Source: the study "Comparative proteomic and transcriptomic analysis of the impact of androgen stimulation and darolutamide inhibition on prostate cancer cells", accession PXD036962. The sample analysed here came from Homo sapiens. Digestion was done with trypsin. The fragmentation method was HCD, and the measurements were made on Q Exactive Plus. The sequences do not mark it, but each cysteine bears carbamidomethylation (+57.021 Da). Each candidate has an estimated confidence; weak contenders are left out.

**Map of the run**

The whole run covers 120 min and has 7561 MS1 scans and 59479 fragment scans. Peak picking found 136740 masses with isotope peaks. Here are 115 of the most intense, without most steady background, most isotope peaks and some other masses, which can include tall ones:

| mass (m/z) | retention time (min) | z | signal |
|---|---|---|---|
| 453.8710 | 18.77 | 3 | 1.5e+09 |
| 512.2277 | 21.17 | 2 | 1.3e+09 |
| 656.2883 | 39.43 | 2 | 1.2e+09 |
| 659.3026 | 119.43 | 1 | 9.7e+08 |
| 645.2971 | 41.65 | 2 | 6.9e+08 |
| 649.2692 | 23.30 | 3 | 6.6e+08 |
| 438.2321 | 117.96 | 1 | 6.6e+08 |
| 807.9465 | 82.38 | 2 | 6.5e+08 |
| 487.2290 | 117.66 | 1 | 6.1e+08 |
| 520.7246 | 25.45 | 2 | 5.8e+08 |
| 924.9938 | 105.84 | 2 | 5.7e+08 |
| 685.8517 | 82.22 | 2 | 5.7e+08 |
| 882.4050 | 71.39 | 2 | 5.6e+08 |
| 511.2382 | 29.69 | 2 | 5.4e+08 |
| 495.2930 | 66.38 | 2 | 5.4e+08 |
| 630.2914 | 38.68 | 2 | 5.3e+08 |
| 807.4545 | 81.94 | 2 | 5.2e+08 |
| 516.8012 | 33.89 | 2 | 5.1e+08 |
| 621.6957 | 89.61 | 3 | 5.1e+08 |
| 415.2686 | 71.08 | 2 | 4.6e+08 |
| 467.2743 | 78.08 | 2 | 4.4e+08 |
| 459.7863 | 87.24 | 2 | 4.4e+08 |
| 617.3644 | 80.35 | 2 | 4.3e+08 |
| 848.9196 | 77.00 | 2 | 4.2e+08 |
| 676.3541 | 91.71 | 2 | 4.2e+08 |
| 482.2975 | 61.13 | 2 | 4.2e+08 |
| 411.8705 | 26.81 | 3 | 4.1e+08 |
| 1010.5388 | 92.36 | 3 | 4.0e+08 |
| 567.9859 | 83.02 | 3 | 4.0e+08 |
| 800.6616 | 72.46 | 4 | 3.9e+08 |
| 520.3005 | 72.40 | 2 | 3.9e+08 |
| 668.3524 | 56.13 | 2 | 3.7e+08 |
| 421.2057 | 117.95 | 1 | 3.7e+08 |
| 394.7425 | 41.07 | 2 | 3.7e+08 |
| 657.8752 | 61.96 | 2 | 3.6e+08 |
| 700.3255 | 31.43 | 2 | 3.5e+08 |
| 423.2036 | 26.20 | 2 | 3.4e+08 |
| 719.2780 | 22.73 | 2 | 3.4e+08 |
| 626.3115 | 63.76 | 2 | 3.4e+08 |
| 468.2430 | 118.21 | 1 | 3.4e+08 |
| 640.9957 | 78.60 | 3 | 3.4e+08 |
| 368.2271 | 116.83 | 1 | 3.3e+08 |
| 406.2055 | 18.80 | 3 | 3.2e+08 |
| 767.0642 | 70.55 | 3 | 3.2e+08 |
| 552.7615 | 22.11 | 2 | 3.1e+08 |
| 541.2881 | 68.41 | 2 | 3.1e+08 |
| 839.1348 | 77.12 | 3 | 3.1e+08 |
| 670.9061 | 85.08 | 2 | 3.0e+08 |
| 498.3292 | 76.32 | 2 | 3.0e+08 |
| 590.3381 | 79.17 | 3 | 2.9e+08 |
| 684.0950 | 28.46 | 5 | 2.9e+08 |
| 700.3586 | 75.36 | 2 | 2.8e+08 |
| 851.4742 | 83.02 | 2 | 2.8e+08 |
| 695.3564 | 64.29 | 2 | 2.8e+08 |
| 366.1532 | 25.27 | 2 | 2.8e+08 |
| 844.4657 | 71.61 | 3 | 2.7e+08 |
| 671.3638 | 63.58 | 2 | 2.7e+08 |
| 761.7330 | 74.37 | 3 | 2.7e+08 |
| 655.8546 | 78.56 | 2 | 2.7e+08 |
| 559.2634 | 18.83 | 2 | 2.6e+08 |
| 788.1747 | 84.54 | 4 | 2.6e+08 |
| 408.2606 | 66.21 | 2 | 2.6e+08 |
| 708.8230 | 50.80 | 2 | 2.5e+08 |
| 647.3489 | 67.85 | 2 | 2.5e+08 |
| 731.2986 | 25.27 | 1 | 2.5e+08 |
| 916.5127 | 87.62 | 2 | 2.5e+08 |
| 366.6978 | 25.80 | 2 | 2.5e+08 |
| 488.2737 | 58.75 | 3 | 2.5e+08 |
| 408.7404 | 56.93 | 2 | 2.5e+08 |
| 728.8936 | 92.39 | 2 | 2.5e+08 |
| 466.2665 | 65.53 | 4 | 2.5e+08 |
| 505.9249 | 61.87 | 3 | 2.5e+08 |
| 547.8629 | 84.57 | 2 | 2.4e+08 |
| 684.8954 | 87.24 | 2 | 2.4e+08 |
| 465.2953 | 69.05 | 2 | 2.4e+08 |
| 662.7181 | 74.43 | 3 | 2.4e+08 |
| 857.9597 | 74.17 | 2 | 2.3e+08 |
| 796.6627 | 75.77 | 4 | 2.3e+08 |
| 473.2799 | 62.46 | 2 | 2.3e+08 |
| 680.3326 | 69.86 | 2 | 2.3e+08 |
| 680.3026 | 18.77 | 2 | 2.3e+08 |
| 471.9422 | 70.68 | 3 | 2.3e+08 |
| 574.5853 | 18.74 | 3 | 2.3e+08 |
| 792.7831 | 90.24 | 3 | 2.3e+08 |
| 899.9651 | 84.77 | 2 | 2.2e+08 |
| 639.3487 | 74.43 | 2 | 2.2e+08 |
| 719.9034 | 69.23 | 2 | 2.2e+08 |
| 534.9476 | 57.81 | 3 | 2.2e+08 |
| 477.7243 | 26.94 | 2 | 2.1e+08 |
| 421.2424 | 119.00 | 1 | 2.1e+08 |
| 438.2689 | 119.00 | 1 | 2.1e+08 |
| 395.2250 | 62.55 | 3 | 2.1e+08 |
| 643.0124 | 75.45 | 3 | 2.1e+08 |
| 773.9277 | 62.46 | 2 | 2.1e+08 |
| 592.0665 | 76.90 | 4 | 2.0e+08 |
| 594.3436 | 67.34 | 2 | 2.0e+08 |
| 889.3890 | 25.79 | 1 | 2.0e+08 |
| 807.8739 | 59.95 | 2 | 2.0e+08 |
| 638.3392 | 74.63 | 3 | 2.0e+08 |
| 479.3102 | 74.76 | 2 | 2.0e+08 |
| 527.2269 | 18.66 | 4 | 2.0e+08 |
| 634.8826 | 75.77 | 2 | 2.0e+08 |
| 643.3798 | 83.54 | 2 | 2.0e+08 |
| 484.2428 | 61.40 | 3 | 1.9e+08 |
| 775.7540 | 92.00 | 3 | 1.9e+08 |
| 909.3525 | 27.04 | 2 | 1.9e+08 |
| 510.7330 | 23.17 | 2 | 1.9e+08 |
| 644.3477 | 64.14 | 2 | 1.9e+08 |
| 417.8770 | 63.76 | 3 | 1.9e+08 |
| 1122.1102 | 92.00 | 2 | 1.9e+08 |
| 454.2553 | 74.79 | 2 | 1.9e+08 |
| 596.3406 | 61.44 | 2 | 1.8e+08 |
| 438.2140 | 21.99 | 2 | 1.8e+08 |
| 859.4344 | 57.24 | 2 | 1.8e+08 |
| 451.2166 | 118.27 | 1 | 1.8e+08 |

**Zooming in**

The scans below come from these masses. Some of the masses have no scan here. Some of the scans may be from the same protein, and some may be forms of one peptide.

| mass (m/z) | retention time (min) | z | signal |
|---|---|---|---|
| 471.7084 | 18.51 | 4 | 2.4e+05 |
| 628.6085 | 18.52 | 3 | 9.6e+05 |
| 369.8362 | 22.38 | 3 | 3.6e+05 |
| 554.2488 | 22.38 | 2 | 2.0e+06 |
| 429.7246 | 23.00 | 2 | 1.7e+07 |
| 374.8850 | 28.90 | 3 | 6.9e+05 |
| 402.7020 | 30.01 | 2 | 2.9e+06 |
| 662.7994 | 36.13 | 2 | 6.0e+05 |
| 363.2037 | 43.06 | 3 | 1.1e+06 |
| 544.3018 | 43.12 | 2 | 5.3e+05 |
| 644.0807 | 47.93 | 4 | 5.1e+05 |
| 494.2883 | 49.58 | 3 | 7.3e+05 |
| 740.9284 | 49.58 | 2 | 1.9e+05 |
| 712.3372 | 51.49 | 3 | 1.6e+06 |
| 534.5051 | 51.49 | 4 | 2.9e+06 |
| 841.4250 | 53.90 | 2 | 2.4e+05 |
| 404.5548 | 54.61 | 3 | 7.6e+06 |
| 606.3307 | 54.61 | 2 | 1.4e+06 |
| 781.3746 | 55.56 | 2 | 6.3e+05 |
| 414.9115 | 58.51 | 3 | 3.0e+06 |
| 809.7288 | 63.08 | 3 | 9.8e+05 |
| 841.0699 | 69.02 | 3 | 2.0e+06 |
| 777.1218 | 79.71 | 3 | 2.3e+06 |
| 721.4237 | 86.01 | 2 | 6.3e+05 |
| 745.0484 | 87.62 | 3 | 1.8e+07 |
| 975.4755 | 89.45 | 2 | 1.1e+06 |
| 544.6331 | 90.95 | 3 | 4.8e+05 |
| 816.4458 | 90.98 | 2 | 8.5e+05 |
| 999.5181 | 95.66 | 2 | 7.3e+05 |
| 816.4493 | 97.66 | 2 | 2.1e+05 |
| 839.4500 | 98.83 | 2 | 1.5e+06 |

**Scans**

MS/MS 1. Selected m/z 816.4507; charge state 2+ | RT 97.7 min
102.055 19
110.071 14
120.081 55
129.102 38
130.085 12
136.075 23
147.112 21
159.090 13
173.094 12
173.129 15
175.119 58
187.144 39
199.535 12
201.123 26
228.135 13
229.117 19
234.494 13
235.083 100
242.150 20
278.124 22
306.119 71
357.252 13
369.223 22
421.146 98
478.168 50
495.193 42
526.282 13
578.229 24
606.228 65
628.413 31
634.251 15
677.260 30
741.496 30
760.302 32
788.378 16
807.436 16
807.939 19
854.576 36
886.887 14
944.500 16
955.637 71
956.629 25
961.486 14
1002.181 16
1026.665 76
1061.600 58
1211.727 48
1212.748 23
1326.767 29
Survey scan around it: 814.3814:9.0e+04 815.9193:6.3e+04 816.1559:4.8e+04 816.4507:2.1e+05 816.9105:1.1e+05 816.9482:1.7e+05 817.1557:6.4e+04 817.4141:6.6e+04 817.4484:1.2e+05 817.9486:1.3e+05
Fragment matches:
ion	m/z
imm H	110.071
internal AT	173.094
y(1)	175.119
internal LN	228.135
b(2)	235.083
a(3)	278.124
b(3)	306.119
b(4)	421.146
b(5)	478.168
a(6)	578.229
b(6)	606.228
y(5)	628.413
b(7)	677.260
y(6)	741.496
b(8)-H2O	760.302
p-H2O 2+	807.436
p-NH3 2+	807.939
y(7)	854.576
y(8)	955.637
y(9)	1026.665
y(11)	1211.727
y(12)	1326.767
Top hit: HD(-18.01)ADGQATLLNLLLR
Reliability: 0.85
Source protein: 26S proteasome non-ATPase regulatory subunit 3 (PSMD3, O43242)

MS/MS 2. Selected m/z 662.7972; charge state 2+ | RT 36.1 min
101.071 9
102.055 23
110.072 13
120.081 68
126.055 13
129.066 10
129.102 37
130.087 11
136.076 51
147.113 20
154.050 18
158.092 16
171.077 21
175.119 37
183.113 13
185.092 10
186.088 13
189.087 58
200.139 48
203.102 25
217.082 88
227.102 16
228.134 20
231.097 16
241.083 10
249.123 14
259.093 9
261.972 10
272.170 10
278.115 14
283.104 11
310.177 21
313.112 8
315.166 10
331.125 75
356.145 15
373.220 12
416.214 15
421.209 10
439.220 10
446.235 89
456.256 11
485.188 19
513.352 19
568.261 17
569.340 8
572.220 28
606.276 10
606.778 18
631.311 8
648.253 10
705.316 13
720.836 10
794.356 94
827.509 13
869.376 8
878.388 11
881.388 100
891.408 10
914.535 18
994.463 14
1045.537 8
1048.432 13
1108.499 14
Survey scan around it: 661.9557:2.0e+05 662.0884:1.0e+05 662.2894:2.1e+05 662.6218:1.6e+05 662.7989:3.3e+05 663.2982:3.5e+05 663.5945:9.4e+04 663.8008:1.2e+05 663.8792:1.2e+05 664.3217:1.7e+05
Fragment matches:
ion	m/z
imm E	102.055
y(1)-H2O	129.102
y(1)-NH3	130.087
imm Y	136.076
y(1)	147.113
internal SP	185.092
a(2)	189.087
internal NI-CO	200.139
b(2)	217.082
internal PE	227.102
internal NI	228.134
internal EE-CO	231.097
internal EE-H2O	241.083
internal EE	259.093
y(2)	310.177
b(3)-H2O	313.112
internal NIS	315.166
b(3)	331.125
internal PEE	356.145
y(3)-H2O	421.209
y(3)	439.220
internal PEEE	485.188
y(4)	568.261
internal PEEEY	648.253
y(6)	794.356
y(7)	881.388
y(8)	994.463
Top hit: SENISPEEEYK
Reliability: 0.99
Source protein: Nck-associated protein 1 (NCKAP1, Q9Y2A7)

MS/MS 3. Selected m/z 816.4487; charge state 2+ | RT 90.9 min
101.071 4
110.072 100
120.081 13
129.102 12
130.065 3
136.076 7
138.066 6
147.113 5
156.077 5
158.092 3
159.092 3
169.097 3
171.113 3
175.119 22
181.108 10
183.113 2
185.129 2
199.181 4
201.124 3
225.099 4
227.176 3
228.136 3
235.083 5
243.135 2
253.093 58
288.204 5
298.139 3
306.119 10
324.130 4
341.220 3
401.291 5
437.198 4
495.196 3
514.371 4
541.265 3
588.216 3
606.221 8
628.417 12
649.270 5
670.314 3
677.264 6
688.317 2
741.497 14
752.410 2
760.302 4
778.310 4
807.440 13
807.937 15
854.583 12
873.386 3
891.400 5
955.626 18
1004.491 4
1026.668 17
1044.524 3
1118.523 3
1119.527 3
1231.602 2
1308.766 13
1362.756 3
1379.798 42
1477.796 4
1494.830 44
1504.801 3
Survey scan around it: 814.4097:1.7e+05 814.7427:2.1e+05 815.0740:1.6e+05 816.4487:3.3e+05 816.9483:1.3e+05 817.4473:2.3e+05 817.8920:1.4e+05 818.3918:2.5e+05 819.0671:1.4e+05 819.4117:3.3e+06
Same precursor as scan 1, but 7 min earlier. A modification may sit on another residue here, which would move the fragments between the two sites. Shared peaks include scan 1's b(6), b(7), y(1), y(5), y(6), y(7), y(8) and y(9).
Fragment matches:
ion	m/z
imm Q	101.071
imm H	110.072
y(1)-NH3	158.092
y(1)	175.119
internal LL-CO	199.181
a(2)	225.099
internal LL	227.176
internal LN	228.136
b(2)-H2O	235.083
b(2)	253.093
y(2)	288.204
b(3)-H2O	306.119
b(3)	324.130
internal LLN	341.220
y(3)	401.291
b(9)-H2O 2+	437.198
y(4)	514.371
b(6)-H2O	588.216
b(6)	606.221
y(5)	628.417
a(7)	649.270
b(7)	677.264
y(6)	741.497
b(8)-H2O	760.302
b(8)	778.310
p-H2O 2+	807.440
p-NH3 2+	807.937
y(7)	854.583
b(9)-H2O	873.386
b(9)	891.400
y(8)	955.626
b(10)	1004.491
y(9)	1026.668
b(11)	1118.523
b(11) 13C	1119.527
b(12)	1231.602
y(12)	1308.766
y(13)	1379.798
y(14)-NH3	1477.796
y(14)	1494.830
Top hit: HDAD(-18.01)GQATLLNLLLR
Reliability: 0.85
Source protein: 26S proteasome non-ATPase regulatory subunit 3 (PSMD3, O43242)

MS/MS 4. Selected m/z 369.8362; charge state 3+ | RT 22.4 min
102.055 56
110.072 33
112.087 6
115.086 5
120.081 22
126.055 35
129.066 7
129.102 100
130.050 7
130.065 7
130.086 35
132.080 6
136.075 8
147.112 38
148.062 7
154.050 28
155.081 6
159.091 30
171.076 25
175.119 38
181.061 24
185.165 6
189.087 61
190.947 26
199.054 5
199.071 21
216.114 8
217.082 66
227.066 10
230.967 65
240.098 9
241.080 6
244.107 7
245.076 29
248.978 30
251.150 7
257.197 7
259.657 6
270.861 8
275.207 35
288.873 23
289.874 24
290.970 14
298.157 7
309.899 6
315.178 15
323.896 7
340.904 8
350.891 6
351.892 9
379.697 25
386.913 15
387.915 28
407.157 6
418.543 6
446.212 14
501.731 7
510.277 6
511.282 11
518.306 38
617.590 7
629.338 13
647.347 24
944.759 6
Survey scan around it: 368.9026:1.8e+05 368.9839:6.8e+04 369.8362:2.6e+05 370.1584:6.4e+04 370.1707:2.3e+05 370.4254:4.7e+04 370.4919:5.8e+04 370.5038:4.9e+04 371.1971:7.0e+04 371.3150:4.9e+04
Fragment matches:
ion	m/z
imm E	102.055
y(1)-H2O	129.102
y(1)-NH3	130.086
y(1)	147.112
imm W	159.091
a(2)	189.087
b(2)-H2O	199.071
b(2)	217.082
y(2)-H2O	257.197
y(4) 2+	259.657
y(2)	275.207
y(6)-H2O 2+	379.697
y(7) 2+	446.212
y(8)-H2O 2+	501.731
y(4)	518.306
y(5)-H2O	629.338
y(5)	647.347
Top hit: SEDEEGWKK
Reliability: 0.99
Source protein: Gem-associated protein 2 (GEMIN2, O14893)

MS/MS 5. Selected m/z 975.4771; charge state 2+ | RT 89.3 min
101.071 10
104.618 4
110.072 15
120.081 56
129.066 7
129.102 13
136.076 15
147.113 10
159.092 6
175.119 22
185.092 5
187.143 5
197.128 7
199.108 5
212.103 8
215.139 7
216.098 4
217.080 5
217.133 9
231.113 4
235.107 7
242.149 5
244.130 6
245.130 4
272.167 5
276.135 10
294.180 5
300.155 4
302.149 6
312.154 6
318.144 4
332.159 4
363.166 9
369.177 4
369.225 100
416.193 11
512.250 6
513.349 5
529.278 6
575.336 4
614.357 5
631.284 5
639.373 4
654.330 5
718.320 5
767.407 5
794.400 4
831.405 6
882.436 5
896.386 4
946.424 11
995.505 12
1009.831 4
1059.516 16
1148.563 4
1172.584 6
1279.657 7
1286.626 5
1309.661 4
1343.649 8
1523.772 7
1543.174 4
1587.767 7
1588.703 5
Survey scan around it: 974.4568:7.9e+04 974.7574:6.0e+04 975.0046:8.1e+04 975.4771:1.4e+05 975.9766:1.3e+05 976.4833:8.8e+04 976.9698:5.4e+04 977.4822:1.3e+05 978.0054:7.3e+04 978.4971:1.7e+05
Fragment matches:
ion	m/z
a(2)	101.071
imm F	120.081
b(2)	129.066
y(1)	175.119
internal SP	185.092
internal PF-CO	217.133
internal FS	235.107
internal PF	245.130
y(2)	272.167
b(3)	276.135
internal PFG	302.149
internal FSP	332.159
b(4)	363.166
y(3)	369.225
internal PFGN	416.193
internal PFGNI	529.278
y(5)	631.284
y(6)	718.320
y(7)-CH4SO	767.407
y(14) 2+	794.400
y(7)	831.405
y(8)-CH4SO	882.436
y(8)	946.424
y(9)	1059.516
y(10)	1172.584
y(12)-CH4SO	1279.657
y(11)	1286.626
y(12)	1343.649
y(14)	1587.767
Top hit: GAFSPFGNIIDLSM(+15.99)DPPR
Reliability: 0.99
Source protein: Negative elongation factor E (NELFE, P18615)

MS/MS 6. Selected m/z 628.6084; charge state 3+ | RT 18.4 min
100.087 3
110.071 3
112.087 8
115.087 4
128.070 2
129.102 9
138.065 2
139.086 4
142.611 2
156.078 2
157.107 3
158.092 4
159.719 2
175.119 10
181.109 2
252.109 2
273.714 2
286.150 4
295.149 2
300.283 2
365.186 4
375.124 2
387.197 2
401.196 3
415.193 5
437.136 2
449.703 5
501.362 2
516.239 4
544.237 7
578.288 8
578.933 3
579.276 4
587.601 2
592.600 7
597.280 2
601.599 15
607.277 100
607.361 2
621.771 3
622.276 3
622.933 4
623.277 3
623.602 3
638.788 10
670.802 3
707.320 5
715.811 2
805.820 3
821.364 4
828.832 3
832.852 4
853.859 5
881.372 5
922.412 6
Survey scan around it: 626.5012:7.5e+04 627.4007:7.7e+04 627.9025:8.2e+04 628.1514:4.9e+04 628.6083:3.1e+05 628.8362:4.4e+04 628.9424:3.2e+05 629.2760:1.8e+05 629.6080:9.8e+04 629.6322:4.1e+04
Fragment matches:
ion	m/z
imm R-NH3	112.087
y(1)-H2O	157.107
y(1)-NH3	158.092
y(1)	175.119
b(2)	286.150
a(3)	387.197
b(3)	415.193
a(4)	516.239
b(4)	544.237
y(5)	578.288
y(10) 2+	597.280
p-CH4SO 3+	607.277
p-NH3 3+	622.933
y(11) 2+	670.802
y(6)	707.320
y(7)	821.364
y(8)	922.412
Top hit: REEEM(+15.99)RDTNESTNTR
Reliability: 0.99
Source protein: Transmembrane emp24 domain-containing protein 10 (TMED10, P49755)

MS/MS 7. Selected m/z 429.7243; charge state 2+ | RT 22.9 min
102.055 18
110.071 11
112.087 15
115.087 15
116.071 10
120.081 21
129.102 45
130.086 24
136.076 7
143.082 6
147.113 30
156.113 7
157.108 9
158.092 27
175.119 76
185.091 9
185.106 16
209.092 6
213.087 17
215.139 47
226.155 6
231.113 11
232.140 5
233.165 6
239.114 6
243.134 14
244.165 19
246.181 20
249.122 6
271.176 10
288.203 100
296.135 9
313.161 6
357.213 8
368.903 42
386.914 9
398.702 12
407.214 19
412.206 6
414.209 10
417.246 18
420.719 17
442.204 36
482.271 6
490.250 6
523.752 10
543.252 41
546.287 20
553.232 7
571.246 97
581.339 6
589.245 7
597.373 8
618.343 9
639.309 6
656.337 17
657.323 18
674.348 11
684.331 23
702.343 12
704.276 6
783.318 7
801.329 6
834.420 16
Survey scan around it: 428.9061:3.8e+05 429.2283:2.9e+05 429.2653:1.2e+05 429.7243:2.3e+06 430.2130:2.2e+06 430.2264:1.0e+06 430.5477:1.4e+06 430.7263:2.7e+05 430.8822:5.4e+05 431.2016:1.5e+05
Fragment matches:
ion	m/z
imm E	102.055
imm R-NH3	112.087
y(1)-H2O	157.108
y(1)-NH3	158.092
y(1)	175.119
y(2)-NH3	271.176
y(2)	288.203
b(3)-H2O	296.135
a(4)	414.209
y(3)	417.246
p-H2O 2+	420.719
b(4)	442.204
a(5)	543.252
b(5)-H2O	553.232
b(5)	571.246
a(6)	656.337
b(6)	684.331
Top hit: AQNQELR
Reliability: 0.60
Source protein: Centromere protein F (CENPF, P49454), if the peptide is right

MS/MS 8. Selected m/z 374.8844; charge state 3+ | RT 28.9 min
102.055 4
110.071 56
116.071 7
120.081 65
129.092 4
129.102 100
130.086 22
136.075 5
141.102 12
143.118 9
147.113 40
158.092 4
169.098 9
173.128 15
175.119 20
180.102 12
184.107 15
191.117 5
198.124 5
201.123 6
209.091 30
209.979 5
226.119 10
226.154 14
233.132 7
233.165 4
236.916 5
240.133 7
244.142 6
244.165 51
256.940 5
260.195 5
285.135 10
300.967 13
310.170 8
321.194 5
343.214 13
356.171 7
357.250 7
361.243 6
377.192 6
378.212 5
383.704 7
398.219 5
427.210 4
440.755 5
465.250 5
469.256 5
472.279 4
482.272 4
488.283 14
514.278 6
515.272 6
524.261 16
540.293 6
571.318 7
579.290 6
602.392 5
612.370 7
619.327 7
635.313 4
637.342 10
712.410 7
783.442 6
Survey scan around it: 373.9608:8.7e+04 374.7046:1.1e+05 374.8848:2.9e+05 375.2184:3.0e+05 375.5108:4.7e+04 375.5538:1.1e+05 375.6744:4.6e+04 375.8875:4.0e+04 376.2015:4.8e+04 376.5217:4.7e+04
Fragment matches:
ion	m/z
imm H	110.071
imm F	120.081
y(1)-H2O	129.102
y(1)-NH3	130.086
y(1)	147.113
b(2)-NH3	226.119
y(2)-H2O	226.154
internal PAA	240.133
y(2)	244.165
b(6) 2+	310.170
y(5) 2+	321.194
internal AHF	356.171
y(3)	357.250
internal PAAH	377.192
b(7) 2+	383.704
internal HFL	398.219
internal AAHF	427.210
y(8) 2+	440.755
b(5)-NH3	465.250
internal AHFL	469.256
b(5)	482.272
internal PAAHF	524.261
b(6)	619.327
internal PAAHFL	637.342
y(6)	712.410
y(7)	783.442
Top hit: NKPAAHFLPK
Reliability: 0.99
Source protein: Isoform 3 of Fibroblast growth factor 13 (FGF13, Q92913-3) (or a close relative)

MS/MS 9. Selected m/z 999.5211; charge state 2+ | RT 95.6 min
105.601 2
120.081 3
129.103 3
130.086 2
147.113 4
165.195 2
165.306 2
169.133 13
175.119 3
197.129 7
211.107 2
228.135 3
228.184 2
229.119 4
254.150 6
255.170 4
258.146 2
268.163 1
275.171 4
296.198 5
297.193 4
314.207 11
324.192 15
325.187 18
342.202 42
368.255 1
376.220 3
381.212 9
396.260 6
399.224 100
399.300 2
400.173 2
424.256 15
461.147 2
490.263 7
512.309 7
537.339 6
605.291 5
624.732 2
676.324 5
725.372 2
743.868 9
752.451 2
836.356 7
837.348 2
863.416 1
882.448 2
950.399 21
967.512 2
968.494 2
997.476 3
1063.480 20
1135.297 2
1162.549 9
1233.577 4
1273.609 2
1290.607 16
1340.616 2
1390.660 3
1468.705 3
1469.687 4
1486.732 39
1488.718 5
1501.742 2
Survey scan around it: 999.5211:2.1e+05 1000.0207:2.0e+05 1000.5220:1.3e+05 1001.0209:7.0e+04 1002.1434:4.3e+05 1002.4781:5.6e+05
Fragment matches:
ion	m/z
y(1)-H2O	129.103
y(1)-NH3	130.086
y(1)	147.113
internal PV-CO	169.133
internal PV	197.129
b(2)-H2O	211.107
internal IN	228.135
b(2)	229.119
internal PVG	254.150
y(3)-NH3	258.146
internal GLP	268.163
y(3)	275.171
a(3)	314.207
b(3)-H2O	324.192
internal PVGA	325.187
b(3)	342.202
y(4)	376.220
b(4)-H2O	381.212
b(4)	399.224
internal PVGAV	424.256
internal NCAD	461.147
y(5)	490.263
b(5)	512.309
internal PVGAVI	537.339
y(6)	605.291
y(7)	676.324
y(15) 2+	743.868
y(8)	836.356
y(9)	950.399
y(10)	1063.480
y(11)	1162.549
y(12)	1233.577
y(13)	1290.607
y(15)-H2O	1468.705
y(15)-NH3	1469.687
y(15)	1486.732
Top hit: (+27.99)-ISLGLPVGAVINCADNTGAK
Reliability: 0.90
Source protein: Large ribosomal subunit protein uL14 (RPL23, P62829)

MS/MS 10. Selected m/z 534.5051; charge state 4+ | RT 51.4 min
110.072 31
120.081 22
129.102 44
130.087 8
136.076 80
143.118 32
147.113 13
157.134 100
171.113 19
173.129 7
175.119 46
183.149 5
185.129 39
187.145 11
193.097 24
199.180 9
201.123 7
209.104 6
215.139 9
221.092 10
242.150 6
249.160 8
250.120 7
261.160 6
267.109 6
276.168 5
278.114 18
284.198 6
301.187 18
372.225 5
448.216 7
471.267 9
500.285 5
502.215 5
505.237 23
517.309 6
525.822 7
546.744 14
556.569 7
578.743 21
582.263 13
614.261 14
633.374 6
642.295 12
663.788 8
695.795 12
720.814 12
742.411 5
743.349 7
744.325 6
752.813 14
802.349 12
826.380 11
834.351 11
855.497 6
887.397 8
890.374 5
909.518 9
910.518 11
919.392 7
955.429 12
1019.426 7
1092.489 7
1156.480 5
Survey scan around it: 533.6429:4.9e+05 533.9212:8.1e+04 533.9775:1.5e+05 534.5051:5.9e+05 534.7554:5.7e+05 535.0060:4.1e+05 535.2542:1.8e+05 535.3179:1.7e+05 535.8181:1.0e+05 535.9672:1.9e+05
Fragment matches:
ion	m/z
imm H	110.072
imm Y	136.076
internal IG-CO	143.118
a(2)	157.134
internal IG	171.113
y(1)	175.119
b(2)	185.129
internal AH	209.104
internal YN-CO	250.120
internal HE	267.109
internal YN	278.114
internal IIG	284.198
y(4)	448.216
y(13) 3+	502.215
y(5)	505.237
y(10)-CH4SO 2+	546.744
y(14) 3+	556.569
y(10) 2+	578.743
y(11)-CH4SO 2+	582.263
y(11) 2+	614.261
y(6)	642.295
y(12) 2+	695.795
y(13)-CH4SO 2+	720.814
y(7)	743.349
y(13) 2+	752.813
y(14)-CH4SO 2+	802.349
y(8)-CH4SO	826.380
y(14) 2+	834.351
y(16)-CH4SO 2+	887.397
y(8)	890.374
y(16) 2+	919.392
y(9)-CH4SO	955.429
y(9)	1019.426
y(10)-CH4SO	1092.489
y(10)	1156.480
Top hit: AIIGLYNYAHEM(+15.99)THGASDR
Reliability: 0.99
Source protein: Nck-associated protein 1 (NCKAP1, Q9Y2A7)
Likely interfering peptide: GYLGAVKPLAGAAGAPGK/3 at m/z 533.31, with y(1) 147.113, b(2) 221.092, y(3) 301.187, y(4) 372.225, y(6) 500.285, y(11) 909.518

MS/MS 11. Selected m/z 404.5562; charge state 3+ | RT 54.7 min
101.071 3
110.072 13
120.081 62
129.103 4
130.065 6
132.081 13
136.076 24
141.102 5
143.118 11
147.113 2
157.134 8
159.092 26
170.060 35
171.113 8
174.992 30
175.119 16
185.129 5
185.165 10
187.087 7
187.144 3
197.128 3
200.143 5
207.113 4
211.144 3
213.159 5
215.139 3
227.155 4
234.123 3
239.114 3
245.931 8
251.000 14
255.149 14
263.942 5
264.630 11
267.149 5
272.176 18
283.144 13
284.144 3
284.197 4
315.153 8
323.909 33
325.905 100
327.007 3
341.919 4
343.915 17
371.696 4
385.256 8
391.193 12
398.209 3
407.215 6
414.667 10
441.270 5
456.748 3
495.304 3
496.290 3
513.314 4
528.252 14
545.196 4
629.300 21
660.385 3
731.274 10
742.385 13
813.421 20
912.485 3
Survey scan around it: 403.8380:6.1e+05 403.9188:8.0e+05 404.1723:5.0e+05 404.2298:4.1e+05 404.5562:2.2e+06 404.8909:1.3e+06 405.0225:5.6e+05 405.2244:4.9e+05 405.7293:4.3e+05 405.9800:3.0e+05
Fragment matches:
ion	m/z
imm H	110.072
imm W	159.092
y(1)	175.119
y(4) 2+	264.630
a(2)	272.176
internal IVA	284.197
y(5) 2+	315.153
y(6) 2+	371.696
y(3)	391.193
y(7)-H2O 2+	398.209
y(7) 2+	407.215
y(8) 2+	456.748
y(4)	528.252
y(5)	629.300
y(6)	742.385
y(7)	813.421
y(8)	912.485
Top hit: WIVALTHSER
Reliability: 0.99
Source protein: Rho guanine nucleotide exchange factor 16 (ARHGEF16, Q5VV41)

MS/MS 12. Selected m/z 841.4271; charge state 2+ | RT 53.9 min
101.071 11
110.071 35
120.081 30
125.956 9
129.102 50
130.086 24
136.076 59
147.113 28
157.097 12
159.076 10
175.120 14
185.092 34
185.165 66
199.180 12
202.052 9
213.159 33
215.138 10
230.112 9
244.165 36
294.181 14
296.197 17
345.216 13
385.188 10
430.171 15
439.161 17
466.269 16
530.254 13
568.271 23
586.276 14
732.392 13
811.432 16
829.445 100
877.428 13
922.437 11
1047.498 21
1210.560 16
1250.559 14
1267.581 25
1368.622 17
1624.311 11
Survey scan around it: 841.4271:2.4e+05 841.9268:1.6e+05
Fragment matches:
ion	m/z
imm Q	101.071
y(1)-H2O	129.102
y(1)-NH3	130.086
imm Y	136.076
y(1)	147.113
internal TG	159.076
a(2)	185.165
b(2)	213.159
internal LT	215.138
internal TQ	230.112
y(2)	244.165
b(3)-H2O	296.197
y(3)	345.216
internal GYW(+31.99)	439.161
y(7)	732.392
y(8)-H2O	811.432
y(8)	829.445
y(9)	1047.498
y(10)	1210.560
y(11)-NH3	1250.559
y(11)	1267.581
y(12)	1368.622
Top hit: VLTTGYW(+31.99)PTQSATPK
Reliability: 0.90
Source protein: Cullin-3 (CUL3, Q13618)

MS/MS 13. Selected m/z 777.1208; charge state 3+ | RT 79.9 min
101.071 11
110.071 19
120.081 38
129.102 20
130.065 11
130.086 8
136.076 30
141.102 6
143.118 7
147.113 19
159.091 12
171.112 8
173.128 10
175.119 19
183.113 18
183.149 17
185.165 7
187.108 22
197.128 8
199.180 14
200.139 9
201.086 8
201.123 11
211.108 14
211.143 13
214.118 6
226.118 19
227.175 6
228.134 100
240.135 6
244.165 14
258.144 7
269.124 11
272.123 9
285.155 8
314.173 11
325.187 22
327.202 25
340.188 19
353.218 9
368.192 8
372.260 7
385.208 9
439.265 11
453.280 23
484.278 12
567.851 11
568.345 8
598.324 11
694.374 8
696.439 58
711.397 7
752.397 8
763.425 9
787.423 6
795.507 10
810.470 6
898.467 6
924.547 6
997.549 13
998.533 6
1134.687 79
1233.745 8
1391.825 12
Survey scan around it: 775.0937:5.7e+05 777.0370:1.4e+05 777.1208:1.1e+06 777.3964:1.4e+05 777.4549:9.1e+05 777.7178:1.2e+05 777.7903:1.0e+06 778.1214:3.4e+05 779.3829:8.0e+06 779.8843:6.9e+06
Fragment matches:
ion	m/z
imm Q	101.071
y(1)-H2O	129.102
y(1)-NH3	130.086
internal VA-CO	143.118
y(1)	147.113
internal VA	171.112
internal TV-CO	173.128
internal TV-H2O	183.113
internal PL-CO	183.149
internal VP	197.128
a(2)	200.139
internal AE	201.086
internal TV	201.123
b(2)-NH3	211.108
internal PL	211.143
internal NV	214.118
internal PQ	226.118
b(2)	228.134
internal GTV-H2O	240.135
y(2)	244.165
internal GTV	258.144
internal AAE	272.123
internal NVA	285.155
internal AEL	314.173
internal VPQ	325.187
b(3)	327.202
internal PLE	340.188
y(3)	372.260
internal AAEL	385.208
internal PQVK	453.280
y(10) 2+	567.851
b(6)	598.324
b(7)-NH3	694.374
y(6)	696.439
b(7)	711.397
y(7)	795.507
b(8)	810.470
y(8)	924.547
y(10)	1134.687
y(11)	1233.745
y(13)	1391.825
Top hit: LNVAAELVQGTVPLEVPQVKPK
Reliability: 0.99
Source protein: Cell death regulator Aven (AVEN, Q9NQS1)

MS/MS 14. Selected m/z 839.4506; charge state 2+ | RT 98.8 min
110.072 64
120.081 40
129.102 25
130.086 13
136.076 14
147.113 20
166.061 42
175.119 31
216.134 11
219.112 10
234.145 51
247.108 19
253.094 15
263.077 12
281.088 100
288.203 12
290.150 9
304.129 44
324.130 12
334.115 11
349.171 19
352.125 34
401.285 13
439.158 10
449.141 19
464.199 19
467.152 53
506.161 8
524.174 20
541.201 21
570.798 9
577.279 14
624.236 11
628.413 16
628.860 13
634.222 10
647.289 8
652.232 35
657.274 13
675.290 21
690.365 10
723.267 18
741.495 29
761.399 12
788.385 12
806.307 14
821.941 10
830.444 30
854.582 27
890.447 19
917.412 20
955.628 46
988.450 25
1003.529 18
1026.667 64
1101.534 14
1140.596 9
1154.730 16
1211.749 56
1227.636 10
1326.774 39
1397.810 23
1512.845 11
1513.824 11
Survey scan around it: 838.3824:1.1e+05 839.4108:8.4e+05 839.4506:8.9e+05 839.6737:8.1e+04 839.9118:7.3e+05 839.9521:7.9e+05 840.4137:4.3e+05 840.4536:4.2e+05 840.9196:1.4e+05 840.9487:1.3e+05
Compared with scan 1, this peptide measures about 46.00 Da heavier. Shared peaks include scan 1's y(1), y(5), y(6), y(7), y(8), y(9), y(11) and y(12). Moved by the same mass: scan 1's b(2) to 281.088, b(3) to 352.125, b(4) to 467.152, b(5) to 524.174, b(6) to 652.232.
Fragment matches:
ion	m/z
imm H	110.072
b(1)	166.061
y(1)	175.119
a(2)	253.094
b(2)-H2O	263.077
b(2)	281.088
y(2)	288.203
a(3)	324.130
b(3)-H2O	334.115
b(3)	352.125
y(3)	401.285
a(4)	439.158
b(4)-H2O	449.141
b(4)	467.152
b(5)-H2O	506.161
b(5)	524.174
a(6)	624.236
y(5)	628.413
b(6)-H2O	634.222
b(6)	652.232
b(7)	723.267
y(6)	741.495
b(8)-H2O	806.307
p-H2O 2+	830.444
y(7)	854.582
y(8)	955.628
y(9)	1026.667
y(10)	1154.730
y(11)	1211.749
y(12)	1326.774
y(13)	1397.810
y(14)	1512.845
Top hit: (+27.99)-HDADGQATLLNLLLR
Reliability: 0.90
Source protein: 26S proteasome non-ATPase regulatory subunit 3 (PSMD3, O43242)

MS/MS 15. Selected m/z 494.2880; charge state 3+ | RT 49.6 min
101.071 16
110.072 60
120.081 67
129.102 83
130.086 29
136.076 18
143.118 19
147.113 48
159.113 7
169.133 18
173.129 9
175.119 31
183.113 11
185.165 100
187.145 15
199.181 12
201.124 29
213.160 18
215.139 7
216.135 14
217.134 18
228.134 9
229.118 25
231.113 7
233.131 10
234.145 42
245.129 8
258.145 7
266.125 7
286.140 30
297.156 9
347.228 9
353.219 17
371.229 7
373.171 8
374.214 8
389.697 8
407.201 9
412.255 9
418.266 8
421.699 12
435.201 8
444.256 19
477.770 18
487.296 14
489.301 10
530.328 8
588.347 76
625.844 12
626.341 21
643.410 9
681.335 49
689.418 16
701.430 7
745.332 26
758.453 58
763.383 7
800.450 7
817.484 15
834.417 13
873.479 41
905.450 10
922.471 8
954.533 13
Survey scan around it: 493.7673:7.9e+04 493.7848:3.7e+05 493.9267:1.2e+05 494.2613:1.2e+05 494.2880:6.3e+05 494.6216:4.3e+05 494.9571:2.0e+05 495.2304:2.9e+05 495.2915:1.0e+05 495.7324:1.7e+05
Fragment matches:
ion	m/z
imm Q	101.071
imm H	110.072
y(1)-H2O	129.102
y(1)-NH3	130.086
y(1)	147.113
a(2)	185.165
y(4)-NH3 2+	201.124
b(2)	213.160
y(2)-H2O	216.135
y(2)	234.145
y(3)	347.228
y(4)	418.266
y(9) 2+	477.770
y(5)	489.301
y(12)-H2O 2+	625.844
y(12)-NH3 2+	626.341
y(7)	689.418
y(8)-NH3	800.450
y(8)	817.484
y(9)	954.533
Top hit: LVQSVHQSLAALSK
Reliability: 0.99
Source protein: Cytoplasmic dynein 2 heavy chain 1 (DYNC2H1, Q8NCM8)

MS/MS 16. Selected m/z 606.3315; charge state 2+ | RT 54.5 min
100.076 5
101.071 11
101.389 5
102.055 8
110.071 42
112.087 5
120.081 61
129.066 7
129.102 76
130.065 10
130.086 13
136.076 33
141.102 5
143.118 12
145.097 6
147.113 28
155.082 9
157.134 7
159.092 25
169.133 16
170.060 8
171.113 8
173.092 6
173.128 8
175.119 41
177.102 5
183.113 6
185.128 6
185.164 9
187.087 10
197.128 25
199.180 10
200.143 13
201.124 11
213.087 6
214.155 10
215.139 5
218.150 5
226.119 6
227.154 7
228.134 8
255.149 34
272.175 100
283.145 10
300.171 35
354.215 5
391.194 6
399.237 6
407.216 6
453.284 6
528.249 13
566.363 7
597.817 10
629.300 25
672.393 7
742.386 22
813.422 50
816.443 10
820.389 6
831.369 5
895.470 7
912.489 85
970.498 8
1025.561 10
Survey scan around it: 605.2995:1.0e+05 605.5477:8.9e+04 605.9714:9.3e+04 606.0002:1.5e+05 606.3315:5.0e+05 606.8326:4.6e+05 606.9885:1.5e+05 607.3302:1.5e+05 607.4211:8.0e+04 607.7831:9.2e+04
Same neutral mass as scan 11, at another charge and at about the same time. Recurring here: that scan's y(1), y(3), y(4), y(5), y(6), y(7), y(7) 2+ and y(8).
Fragment matches:
ion	m/z
imm E	102.055
imm H	110.071
imm R-NH3	112.087
internal VA-CO	143.118
internal AL-CO	157.134
imm W	159.092
internal VA	171.113
y(1)	175.119
internal AL	185.128
internal LT-H2O	197.128
internal LT	215.139
a(2)	272.175
b(2)	300.171
y(3)	391.194
b(3)	399.237
y(7) 2+	407.216
y(4)	528.249
p-NH3 2+	597.817
y(5)	629.300
y(6)	742.386
y(7)	813.422
y(8)-NH3	895.470
y(8)	912.489
Top hit: WIVALTHSER
Reliability: 0.99
Source protein: Rho guanine nucleotide exchange factor 16 (ARHGEF16, Q5VV41)

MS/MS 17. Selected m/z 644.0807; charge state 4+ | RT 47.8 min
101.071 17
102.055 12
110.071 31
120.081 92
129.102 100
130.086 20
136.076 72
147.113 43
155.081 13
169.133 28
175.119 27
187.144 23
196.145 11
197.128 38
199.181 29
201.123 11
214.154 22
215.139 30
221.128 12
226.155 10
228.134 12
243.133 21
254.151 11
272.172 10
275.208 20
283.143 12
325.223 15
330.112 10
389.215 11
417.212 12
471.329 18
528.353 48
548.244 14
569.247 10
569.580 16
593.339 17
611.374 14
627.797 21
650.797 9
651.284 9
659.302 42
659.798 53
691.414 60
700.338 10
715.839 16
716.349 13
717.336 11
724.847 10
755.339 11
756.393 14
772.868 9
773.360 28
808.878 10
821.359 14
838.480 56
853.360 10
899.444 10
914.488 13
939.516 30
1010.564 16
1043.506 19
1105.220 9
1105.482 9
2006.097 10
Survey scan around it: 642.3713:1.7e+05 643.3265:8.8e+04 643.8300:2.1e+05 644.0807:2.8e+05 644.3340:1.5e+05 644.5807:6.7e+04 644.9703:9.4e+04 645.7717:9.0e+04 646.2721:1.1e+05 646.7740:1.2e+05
Fragment matches:
ion	m/z
a(1)	101.071
imm H	110.071
imm F	120.081
y(1)-H2O	129.102
y(1)-NH3	130.086
imm Y	136.076
y(1)	147.113
internal GP	155.081
internal PV-CO	169.133
internal LT-CO	187.144
internal PV	197.128
a(2)	214.154
internal LT	215.139
internal LN	228.134
internal GPV	254.151
y(2)	275.208
internal PVK	325.223
internal YGPV	417.212
y(4)	471.329
y(5)	528.353
b(12)-H2O 2+	659.302
b(12)-NH3 2+	659.798
y(6)	691.414
b(13)-H2O 2+	715.839
b(13)-NH3 2+	716.349
b(13) 2+	724.847
b(14)-H2O 2+	772.868
b(14)-NH3 2+	773.360
b(15)-NH3 2+	808.878
y(7)	838.480
y(8)	939.516
y(9)	1010.564
Top hit: QLTLQHHM(+15.99)GSADLNATFYGPVKK via the M+1 peak
Reliability: 0.85
Source protein: Cullin-3 (CUL3, Q13618)

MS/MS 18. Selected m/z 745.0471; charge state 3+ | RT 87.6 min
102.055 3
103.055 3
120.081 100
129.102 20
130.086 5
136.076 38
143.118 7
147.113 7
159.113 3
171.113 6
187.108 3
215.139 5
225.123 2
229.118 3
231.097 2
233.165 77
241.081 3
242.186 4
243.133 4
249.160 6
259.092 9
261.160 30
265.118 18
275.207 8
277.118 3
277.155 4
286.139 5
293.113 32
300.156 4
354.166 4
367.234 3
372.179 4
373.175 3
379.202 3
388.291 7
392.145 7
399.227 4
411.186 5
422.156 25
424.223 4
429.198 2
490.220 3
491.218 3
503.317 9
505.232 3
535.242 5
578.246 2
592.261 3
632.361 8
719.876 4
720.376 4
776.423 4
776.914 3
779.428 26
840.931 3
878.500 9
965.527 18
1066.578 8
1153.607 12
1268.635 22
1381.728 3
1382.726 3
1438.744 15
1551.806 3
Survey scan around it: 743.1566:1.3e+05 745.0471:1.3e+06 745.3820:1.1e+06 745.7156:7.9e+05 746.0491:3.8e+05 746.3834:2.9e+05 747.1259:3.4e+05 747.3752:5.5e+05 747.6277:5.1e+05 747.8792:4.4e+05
Fragment matches:
ion	m/z
imm E	102.055
imm F	120.081
y(1)-H2O	129.102
y(1)-NH3	130.086
imm Y	136.076
internal LG-CO	143.118
y(1)	147.113
internal SV-CO	159.113
internal LG	171.113
internal SV	187.108
internal EL-CO	215.139
internal EL-H2O	225.123
internal LD	229.118
internal EE-CO	231.097
a(2)	233.165
internal EE-H2O	241.081
internal LK	242.186
internal EL	243.133
internal LY-CO	249.160
internal EE	259.092
b(2)	261.160
internal YE-CO	265.118
y(2)	275.207
internal FE	277.118
internal LY	277.155
internal GLD	286.139
internal YE	293.113
internal ELG	300.156
internal EEL-H2O	354.166
internal EEL	372.179
y(3)	388.291
internal FED	392.145
internal YEE	422.156
b(3)	424.223
internal EELG	429.198
y(4)	503.317
internal FEDL	505.232
internal LYEE	535.242
y(5)	632.361
y(13) 2+	719.876
y(13) 2+ 13C	720.376
y(14) 2+	776.423
y(6)	779.428
y(15) 2+	840.931
y(7)	878.500
y(8)	965.527
y(9)	1066.578
y(10)	1153.607
y(11)	1268.635
y(12)	1381.728
y(12) 13C	1382.726
y(13)	1438.744
Top hit: FLYEELGLDSTSVFEDLKK
Reliability: 0.99
Source protein: Prolyl endopeptidase-like (PREPL, Q4J6C6)

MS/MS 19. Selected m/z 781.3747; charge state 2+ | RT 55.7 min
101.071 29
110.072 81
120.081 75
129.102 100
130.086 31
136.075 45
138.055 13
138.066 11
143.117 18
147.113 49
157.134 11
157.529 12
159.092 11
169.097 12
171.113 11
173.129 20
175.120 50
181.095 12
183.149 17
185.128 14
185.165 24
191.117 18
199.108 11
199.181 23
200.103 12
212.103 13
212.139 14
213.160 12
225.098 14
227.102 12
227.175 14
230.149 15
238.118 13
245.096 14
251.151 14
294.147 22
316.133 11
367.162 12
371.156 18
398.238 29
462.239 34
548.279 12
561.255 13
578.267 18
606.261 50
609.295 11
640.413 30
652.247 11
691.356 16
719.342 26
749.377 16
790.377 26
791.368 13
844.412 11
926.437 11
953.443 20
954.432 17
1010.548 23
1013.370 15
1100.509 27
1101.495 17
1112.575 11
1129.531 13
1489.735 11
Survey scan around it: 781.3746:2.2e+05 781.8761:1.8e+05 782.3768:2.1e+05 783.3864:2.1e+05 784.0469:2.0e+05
Fragment matches:
ion	m/z
imm Q	101.071
imm H	110.072
imm F	120.081
y(1)-H2O	129.102
y(1)-NH3	130.086
imm Y	136.075
y(1)	147.113
y(2)-CH4SO	230.149
y(2)	294.147
internal PAM(+15.99)	316.133
y(4)-CH4SO	398.238
y(4)	462.239
a(6)	578.267
b(6)	606.261
y(5)	609.295
b(7)	719.342
p-CH4SO 2+	749.377
b(8)	790.377
b(9)	953.443
b(10)	1100.509
Top hit: (-17.03)-QVSNGHIAYFPAM(+15.99)K
Reliability: 0.99
Source protein: Nck-associated protein 1 (NCKAP1, Q9Y2A7)

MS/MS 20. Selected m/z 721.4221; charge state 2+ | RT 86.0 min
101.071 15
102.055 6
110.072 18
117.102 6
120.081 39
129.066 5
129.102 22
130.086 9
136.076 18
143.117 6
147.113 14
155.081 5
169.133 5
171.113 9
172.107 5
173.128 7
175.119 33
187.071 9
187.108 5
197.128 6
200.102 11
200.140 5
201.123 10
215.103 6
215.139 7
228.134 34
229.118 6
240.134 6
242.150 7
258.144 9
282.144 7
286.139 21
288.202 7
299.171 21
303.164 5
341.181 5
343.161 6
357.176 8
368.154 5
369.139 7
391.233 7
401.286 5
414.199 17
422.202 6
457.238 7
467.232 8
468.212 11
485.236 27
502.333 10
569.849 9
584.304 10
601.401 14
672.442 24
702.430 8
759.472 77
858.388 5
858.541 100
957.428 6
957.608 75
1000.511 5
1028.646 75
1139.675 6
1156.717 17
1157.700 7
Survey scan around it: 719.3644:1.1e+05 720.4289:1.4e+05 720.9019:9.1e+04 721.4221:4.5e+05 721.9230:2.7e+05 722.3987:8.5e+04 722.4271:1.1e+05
Fragment matches:
ion	m/z
imm Q	101.071
internal AV-CO	143.117
internal AV	171.113
internal QA-CO	172.107
internal VT-CO	173.128
y(1)	175.119
b(2)	187.071
internal VS	187.108
internal TL-H2O	197.128
internal QA	200.102
internal VQ-CO	200.140
internal VT	201.123
internal DV	215.103
internal TL	215.139
internal VQ	228.134
a(3)	258.144
b(3)	286.139
y(2)	288.202
internal VQA	299.171
internal DVQ	343.161
y(3)	401.286
b(4)	414.199
a(5)	457.238
b(5)-NH3	468.212
b(5)	485.236
y(4)	502.333
y(11)-H2O 2+	569.849
b(6)	584.304
y(5)	601.401
y(6)	672.442
y(7)	759.472
y(8)	858.541
y(9)	957.608
y(10)	1028.646
y(11)-NH3	1139.675
y(11)	1156.717
Top hit: ADVQAVVSAVTLLR
Reliability: 0.99
Source protein: Unhealthy ribosome biogenesis protein 2 homolog (URB2, Q14146)

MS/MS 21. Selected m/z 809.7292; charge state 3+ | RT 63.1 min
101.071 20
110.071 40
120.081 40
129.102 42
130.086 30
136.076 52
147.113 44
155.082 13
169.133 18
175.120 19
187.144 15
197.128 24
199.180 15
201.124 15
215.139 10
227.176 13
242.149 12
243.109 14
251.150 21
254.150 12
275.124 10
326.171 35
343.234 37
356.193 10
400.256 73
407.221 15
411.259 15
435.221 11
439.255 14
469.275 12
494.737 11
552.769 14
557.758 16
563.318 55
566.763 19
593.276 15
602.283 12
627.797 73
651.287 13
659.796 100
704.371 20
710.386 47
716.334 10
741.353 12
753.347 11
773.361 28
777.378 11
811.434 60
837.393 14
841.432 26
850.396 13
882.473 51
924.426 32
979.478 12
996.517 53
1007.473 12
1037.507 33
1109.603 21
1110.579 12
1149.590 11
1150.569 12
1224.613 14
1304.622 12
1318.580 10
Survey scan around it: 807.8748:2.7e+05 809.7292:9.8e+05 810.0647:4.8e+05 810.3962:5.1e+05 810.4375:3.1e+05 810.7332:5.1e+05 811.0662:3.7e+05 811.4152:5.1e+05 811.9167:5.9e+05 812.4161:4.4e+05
Fragment matches:
ion	m/z
imm Q	101.071
imm H	110.071
imm F	120.081
y(1)-H2O	129.102
y(1)-NH3	130.086
imm Y	136.076
y(1)	147.113
internal GP	155.082
internal LT-CO	187.144
a(2)	197.128
internal LT	215.139
internal LQ	242.149
internal GPV	254.150
internal HH	275.124
b(3)	326.171
y(3)	343.234
y(4)	400.256
a(4)	411.259
b(4)	439.255
b(8) 2+	494.737
b(10)-H2O 2+	557.758
y(5)	563.318
b(10) 2+	566.763
b(11)-H2O 2+	593.276
b(11) 2+	602.283
b(12)-NH3 2+	651.287
b(12) 2+	659.796
b(6)	704.371
y(6)	710.386
b(13) 2+	716.334
b(14) 2+	773.361
y(7)	811.434
b(7)	841.432
b(16)-H2O 2+	850.396
y(8)	882.473
b(17)-NH3 2+	924.426
y(9)	996.517
y(10)	1109.603
b(12)	1318.580
Top hit: (-17.03)-QLTLQHHM(+15.99)GSADLNATFYGPVK
Reliability: 0.99
Source protein: Cullin-3 (CUL3, Q13618)

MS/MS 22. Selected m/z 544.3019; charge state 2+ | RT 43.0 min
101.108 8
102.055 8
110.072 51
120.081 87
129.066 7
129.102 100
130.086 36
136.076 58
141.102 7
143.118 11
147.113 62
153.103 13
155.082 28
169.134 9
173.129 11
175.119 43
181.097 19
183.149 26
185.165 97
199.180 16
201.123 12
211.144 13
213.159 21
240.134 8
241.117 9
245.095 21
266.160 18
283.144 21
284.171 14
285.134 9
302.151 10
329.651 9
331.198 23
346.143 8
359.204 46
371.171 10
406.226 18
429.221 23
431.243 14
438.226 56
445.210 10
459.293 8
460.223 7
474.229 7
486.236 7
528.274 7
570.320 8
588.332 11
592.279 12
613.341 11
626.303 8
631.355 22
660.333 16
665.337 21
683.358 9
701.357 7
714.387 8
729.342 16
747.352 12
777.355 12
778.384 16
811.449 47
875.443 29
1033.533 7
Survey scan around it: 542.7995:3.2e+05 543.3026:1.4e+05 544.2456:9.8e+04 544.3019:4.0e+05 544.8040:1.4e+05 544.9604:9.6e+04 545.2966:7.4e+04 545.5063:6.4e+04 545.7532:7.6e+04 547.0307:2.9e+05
Fragment matches:
ion	m/z
imm K	101.108
imm H	110.072
imm F	120.081
y(1)-H2O	129.102
y(1)-NH3	130.086
y(1)	147.113
a(2)	185.165
b(2)	213.159
y(2)-H2O	266.160
y(2)	284.171
internal PM(+15.99)T	346.143
y(7)-CH4SO 2+	406.226
y(7)-H2O 2+	429.221
y(3)	431.243
y(7) 2+	438.226
internal VPM(+15.99)T	445.210
internal PM(+15.99)TVF	592.279
y(5)-H2O	613.341
y(5)	631.355
y(6)-CH4SO	714.387
internal PM(+15.99)TVFH	729.342
y(6)	778.384
y(7)-CH4SO	811.449
y(7)	875.443
Top hit: LVPM(+15.99)TVFHK
Reliability: 0.99
Source protein: Prolyl endopeptidase-like (PREPL, Q4J6C6)

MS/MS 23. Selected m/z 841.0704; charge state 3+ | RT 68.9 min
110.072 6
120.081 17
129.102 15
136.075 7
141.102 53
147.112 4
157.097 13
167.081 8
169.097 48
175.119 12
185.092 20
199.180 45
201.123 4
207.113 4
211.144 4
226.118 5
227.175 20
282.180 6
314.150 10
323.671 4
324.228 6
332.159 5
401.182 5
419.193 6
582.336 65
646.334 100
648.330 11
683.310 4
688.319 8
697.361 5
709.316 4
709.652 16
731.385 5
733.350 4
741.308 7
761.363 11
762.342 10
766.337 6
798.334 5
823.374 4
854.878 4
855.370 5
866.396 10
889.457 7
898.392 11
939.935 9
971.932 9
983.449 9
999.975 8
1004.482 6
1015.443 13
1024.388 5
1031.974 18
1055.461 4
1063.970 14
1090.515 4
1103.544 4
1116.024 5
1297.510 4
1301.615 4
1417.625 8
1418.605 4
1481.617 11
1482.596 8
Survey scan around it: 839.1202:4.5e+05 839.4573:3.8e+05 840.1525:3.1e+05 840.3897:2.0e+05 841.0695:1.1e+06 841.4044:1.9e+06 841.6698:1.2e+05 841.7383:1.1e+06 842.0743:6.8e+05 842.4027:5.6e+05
Fragment matches:
ion	m/z
imm F	120.081
y(1)	175.119
a(2)	199.180
b(2)	227.175
internal LPA	282.180
internal PSF-H2O	314.150
y(6) 2+	323.671
b(3)	324.228
internal PSF	332.159
internal PSFS	419.193
y(6)-CH4SO	582.336
y(6)	646.334
y(12) 2+	683.310
y(7)-CH4SO	697.361
y(7)	761.363
y(14)-CH4SO 2+	766.337
y(14) 2+	798.334
y(15) 2+	854.878
y(16)-CH4SO 2+	866.396
y(8)	889.457
y(16) 2+	898.392
y(17)-CH4SO 2+	939.935
y(17) 2+	971.932
y(18)-CH4SO 2+	983.449
y(9)	1004.482
y(18) 2+	1015.443
y(19)-CH4SO 2+	1031.974
y(19)-NH3 2+	1055.461
y(19) 2+	1063.970
y(10)	1103.544
y(12)-CH4SO	1301.615
Top hit: LLPAPSFSLDDM(+15.99)DVDKDPGGM(+15.99)LR
Reliability: 0.99
Source protein: Rho guanine nucleotide exchange factor 16 (ARHGEF16, Q5VV41)

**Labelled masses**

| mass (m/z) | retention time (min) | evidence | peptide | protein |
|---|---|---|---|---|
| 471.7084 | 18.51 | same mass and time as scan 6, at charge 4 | REEEM(+15.99)RDTNESTNTR | TMED10 |
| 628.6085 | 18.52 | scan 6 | REEEM(+15.99)RDTNESTNTR | TMED10 |
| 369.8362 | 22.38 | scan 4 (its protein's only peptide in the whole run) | SEDEEGWKK | GEMIN2 (rests on one peptide) |
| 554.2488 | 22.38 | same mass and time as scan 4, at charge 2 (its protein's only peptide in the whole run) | SEDEEGWKK | GEMIN2 (rests on one peptide) |
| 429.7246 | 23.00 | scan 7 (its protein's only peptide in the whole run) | AQNQELR (uncertain) | CENPF, if the peptide is right (rests on one peptide) |
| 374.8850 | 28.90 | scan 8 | NKPAAHFLPK | FGF13 (or a close relative) |
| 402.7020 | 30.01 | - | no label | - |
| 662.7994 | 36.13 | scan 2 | SENISPEEEYK | NCKAP1 |
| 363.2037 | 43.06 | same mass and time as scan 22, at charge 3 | LVPM(+15.99)TVFHK | PREPL |
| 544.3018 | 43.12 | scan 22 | LVPM(+15.99)TVFHK | PREPL |
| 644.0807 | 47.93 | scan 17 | QLTLQHHM(+15.99)GSADLNATFYGPVKK via the M+1 peak | CUL3 |
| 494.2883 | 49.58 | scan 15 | LVQSVHQSLAALSK | DYNC2H1 |
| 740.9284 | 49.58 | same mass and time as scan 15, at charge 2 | LVQSVHQSLAALSK | DYNC2H1 |
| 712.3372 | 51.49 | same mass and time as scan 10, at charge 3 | AIIGLYNYAHEM(+15.99)THGASDR | NCKAP1 |
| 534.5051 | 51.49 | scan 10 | AIIGLYNYAHEM(+15.99)THGASDR | NCKAP1 |
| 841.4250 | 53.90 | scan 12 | VLTTGYW(+31.99)PTQSATPK | CUL3 |
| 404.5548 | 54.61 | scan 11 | WIVALTHSER | ARHGEF16 |
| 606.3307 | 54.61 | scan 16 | WIVALTHSER | ARHGEF16 |
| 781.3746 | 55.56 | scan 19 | (-17.03)-QVSNGHIAYFPAM(+15.99)K | NCKAP1 |
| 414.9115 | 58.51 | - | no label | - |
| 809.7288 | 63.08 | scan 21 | (-17.03)-QLTLQHHM(+15.99)GSADLNATFYGPVK | CUL3 |
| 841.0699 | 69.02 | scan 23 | LLPAPSFSLDDM(+15.99)DVDKDPGGM(+15.99)LR | ARHGEF16 |
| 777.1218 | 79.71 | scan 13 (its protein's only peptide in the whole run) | LNVAAELVQGTVPLEVPQVKPK | AVEN (rests on one peptide) |
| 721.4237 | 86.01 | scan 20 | ADVQAVVSAVTLLR | URB2 |
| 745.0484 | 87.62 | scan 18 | FLYEELGLDSTSVFEDLKK | PREPL |
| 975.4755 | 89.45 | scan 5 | GAFSPFGNIIDLSM(+15.99)DPPR | NELFE |
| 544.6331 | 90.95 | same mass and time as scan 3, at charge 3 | HDAD(-18.01)GQATLLNLLLR | PSMD3 |
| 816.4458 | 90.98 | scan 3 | HDAD(-18.01)GQATLLNLLLR | PSMD3 |
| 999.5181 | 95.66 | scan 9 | (+27.99)-ISLGLPVGAVINCADNTGAK | RPL23 |
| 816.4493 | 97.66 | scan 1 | HD(-18.01)ADGQATLLNLLLR | PSMD3 |
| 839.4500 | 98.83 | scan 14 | (+27.99)-HDADGQATLLNLLLR | PSMD3 |

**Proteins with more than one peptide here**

- Scans 2, 10 and 19: 3 peptides of Nck-associated protein 1 (NCKAP1, Q9Y2A7). These scans cover residues 155-173, 799-812 and 984-994 of its 1128 residues.
- Scans 11, 16 and 23: 2 peptides of Rho guanine nucleotide exchange factor 16 (ARHGEF16, Q5VV41). These scans cover residues 124-146 and 611-620 of its 709 residues.
- Scans 12, 17 and 21: 3 peptides of Cullin-3 (CUL3, Q13618). These scans cover residues 507-521 and 547-569 of its 768 residues.
- Scans 18 and 22: 2 peptides of Prolyl endopeptidase-like (PREPL, Q4J6C6). These scans cover residues 455-463 and 705-723 of its 727 residues.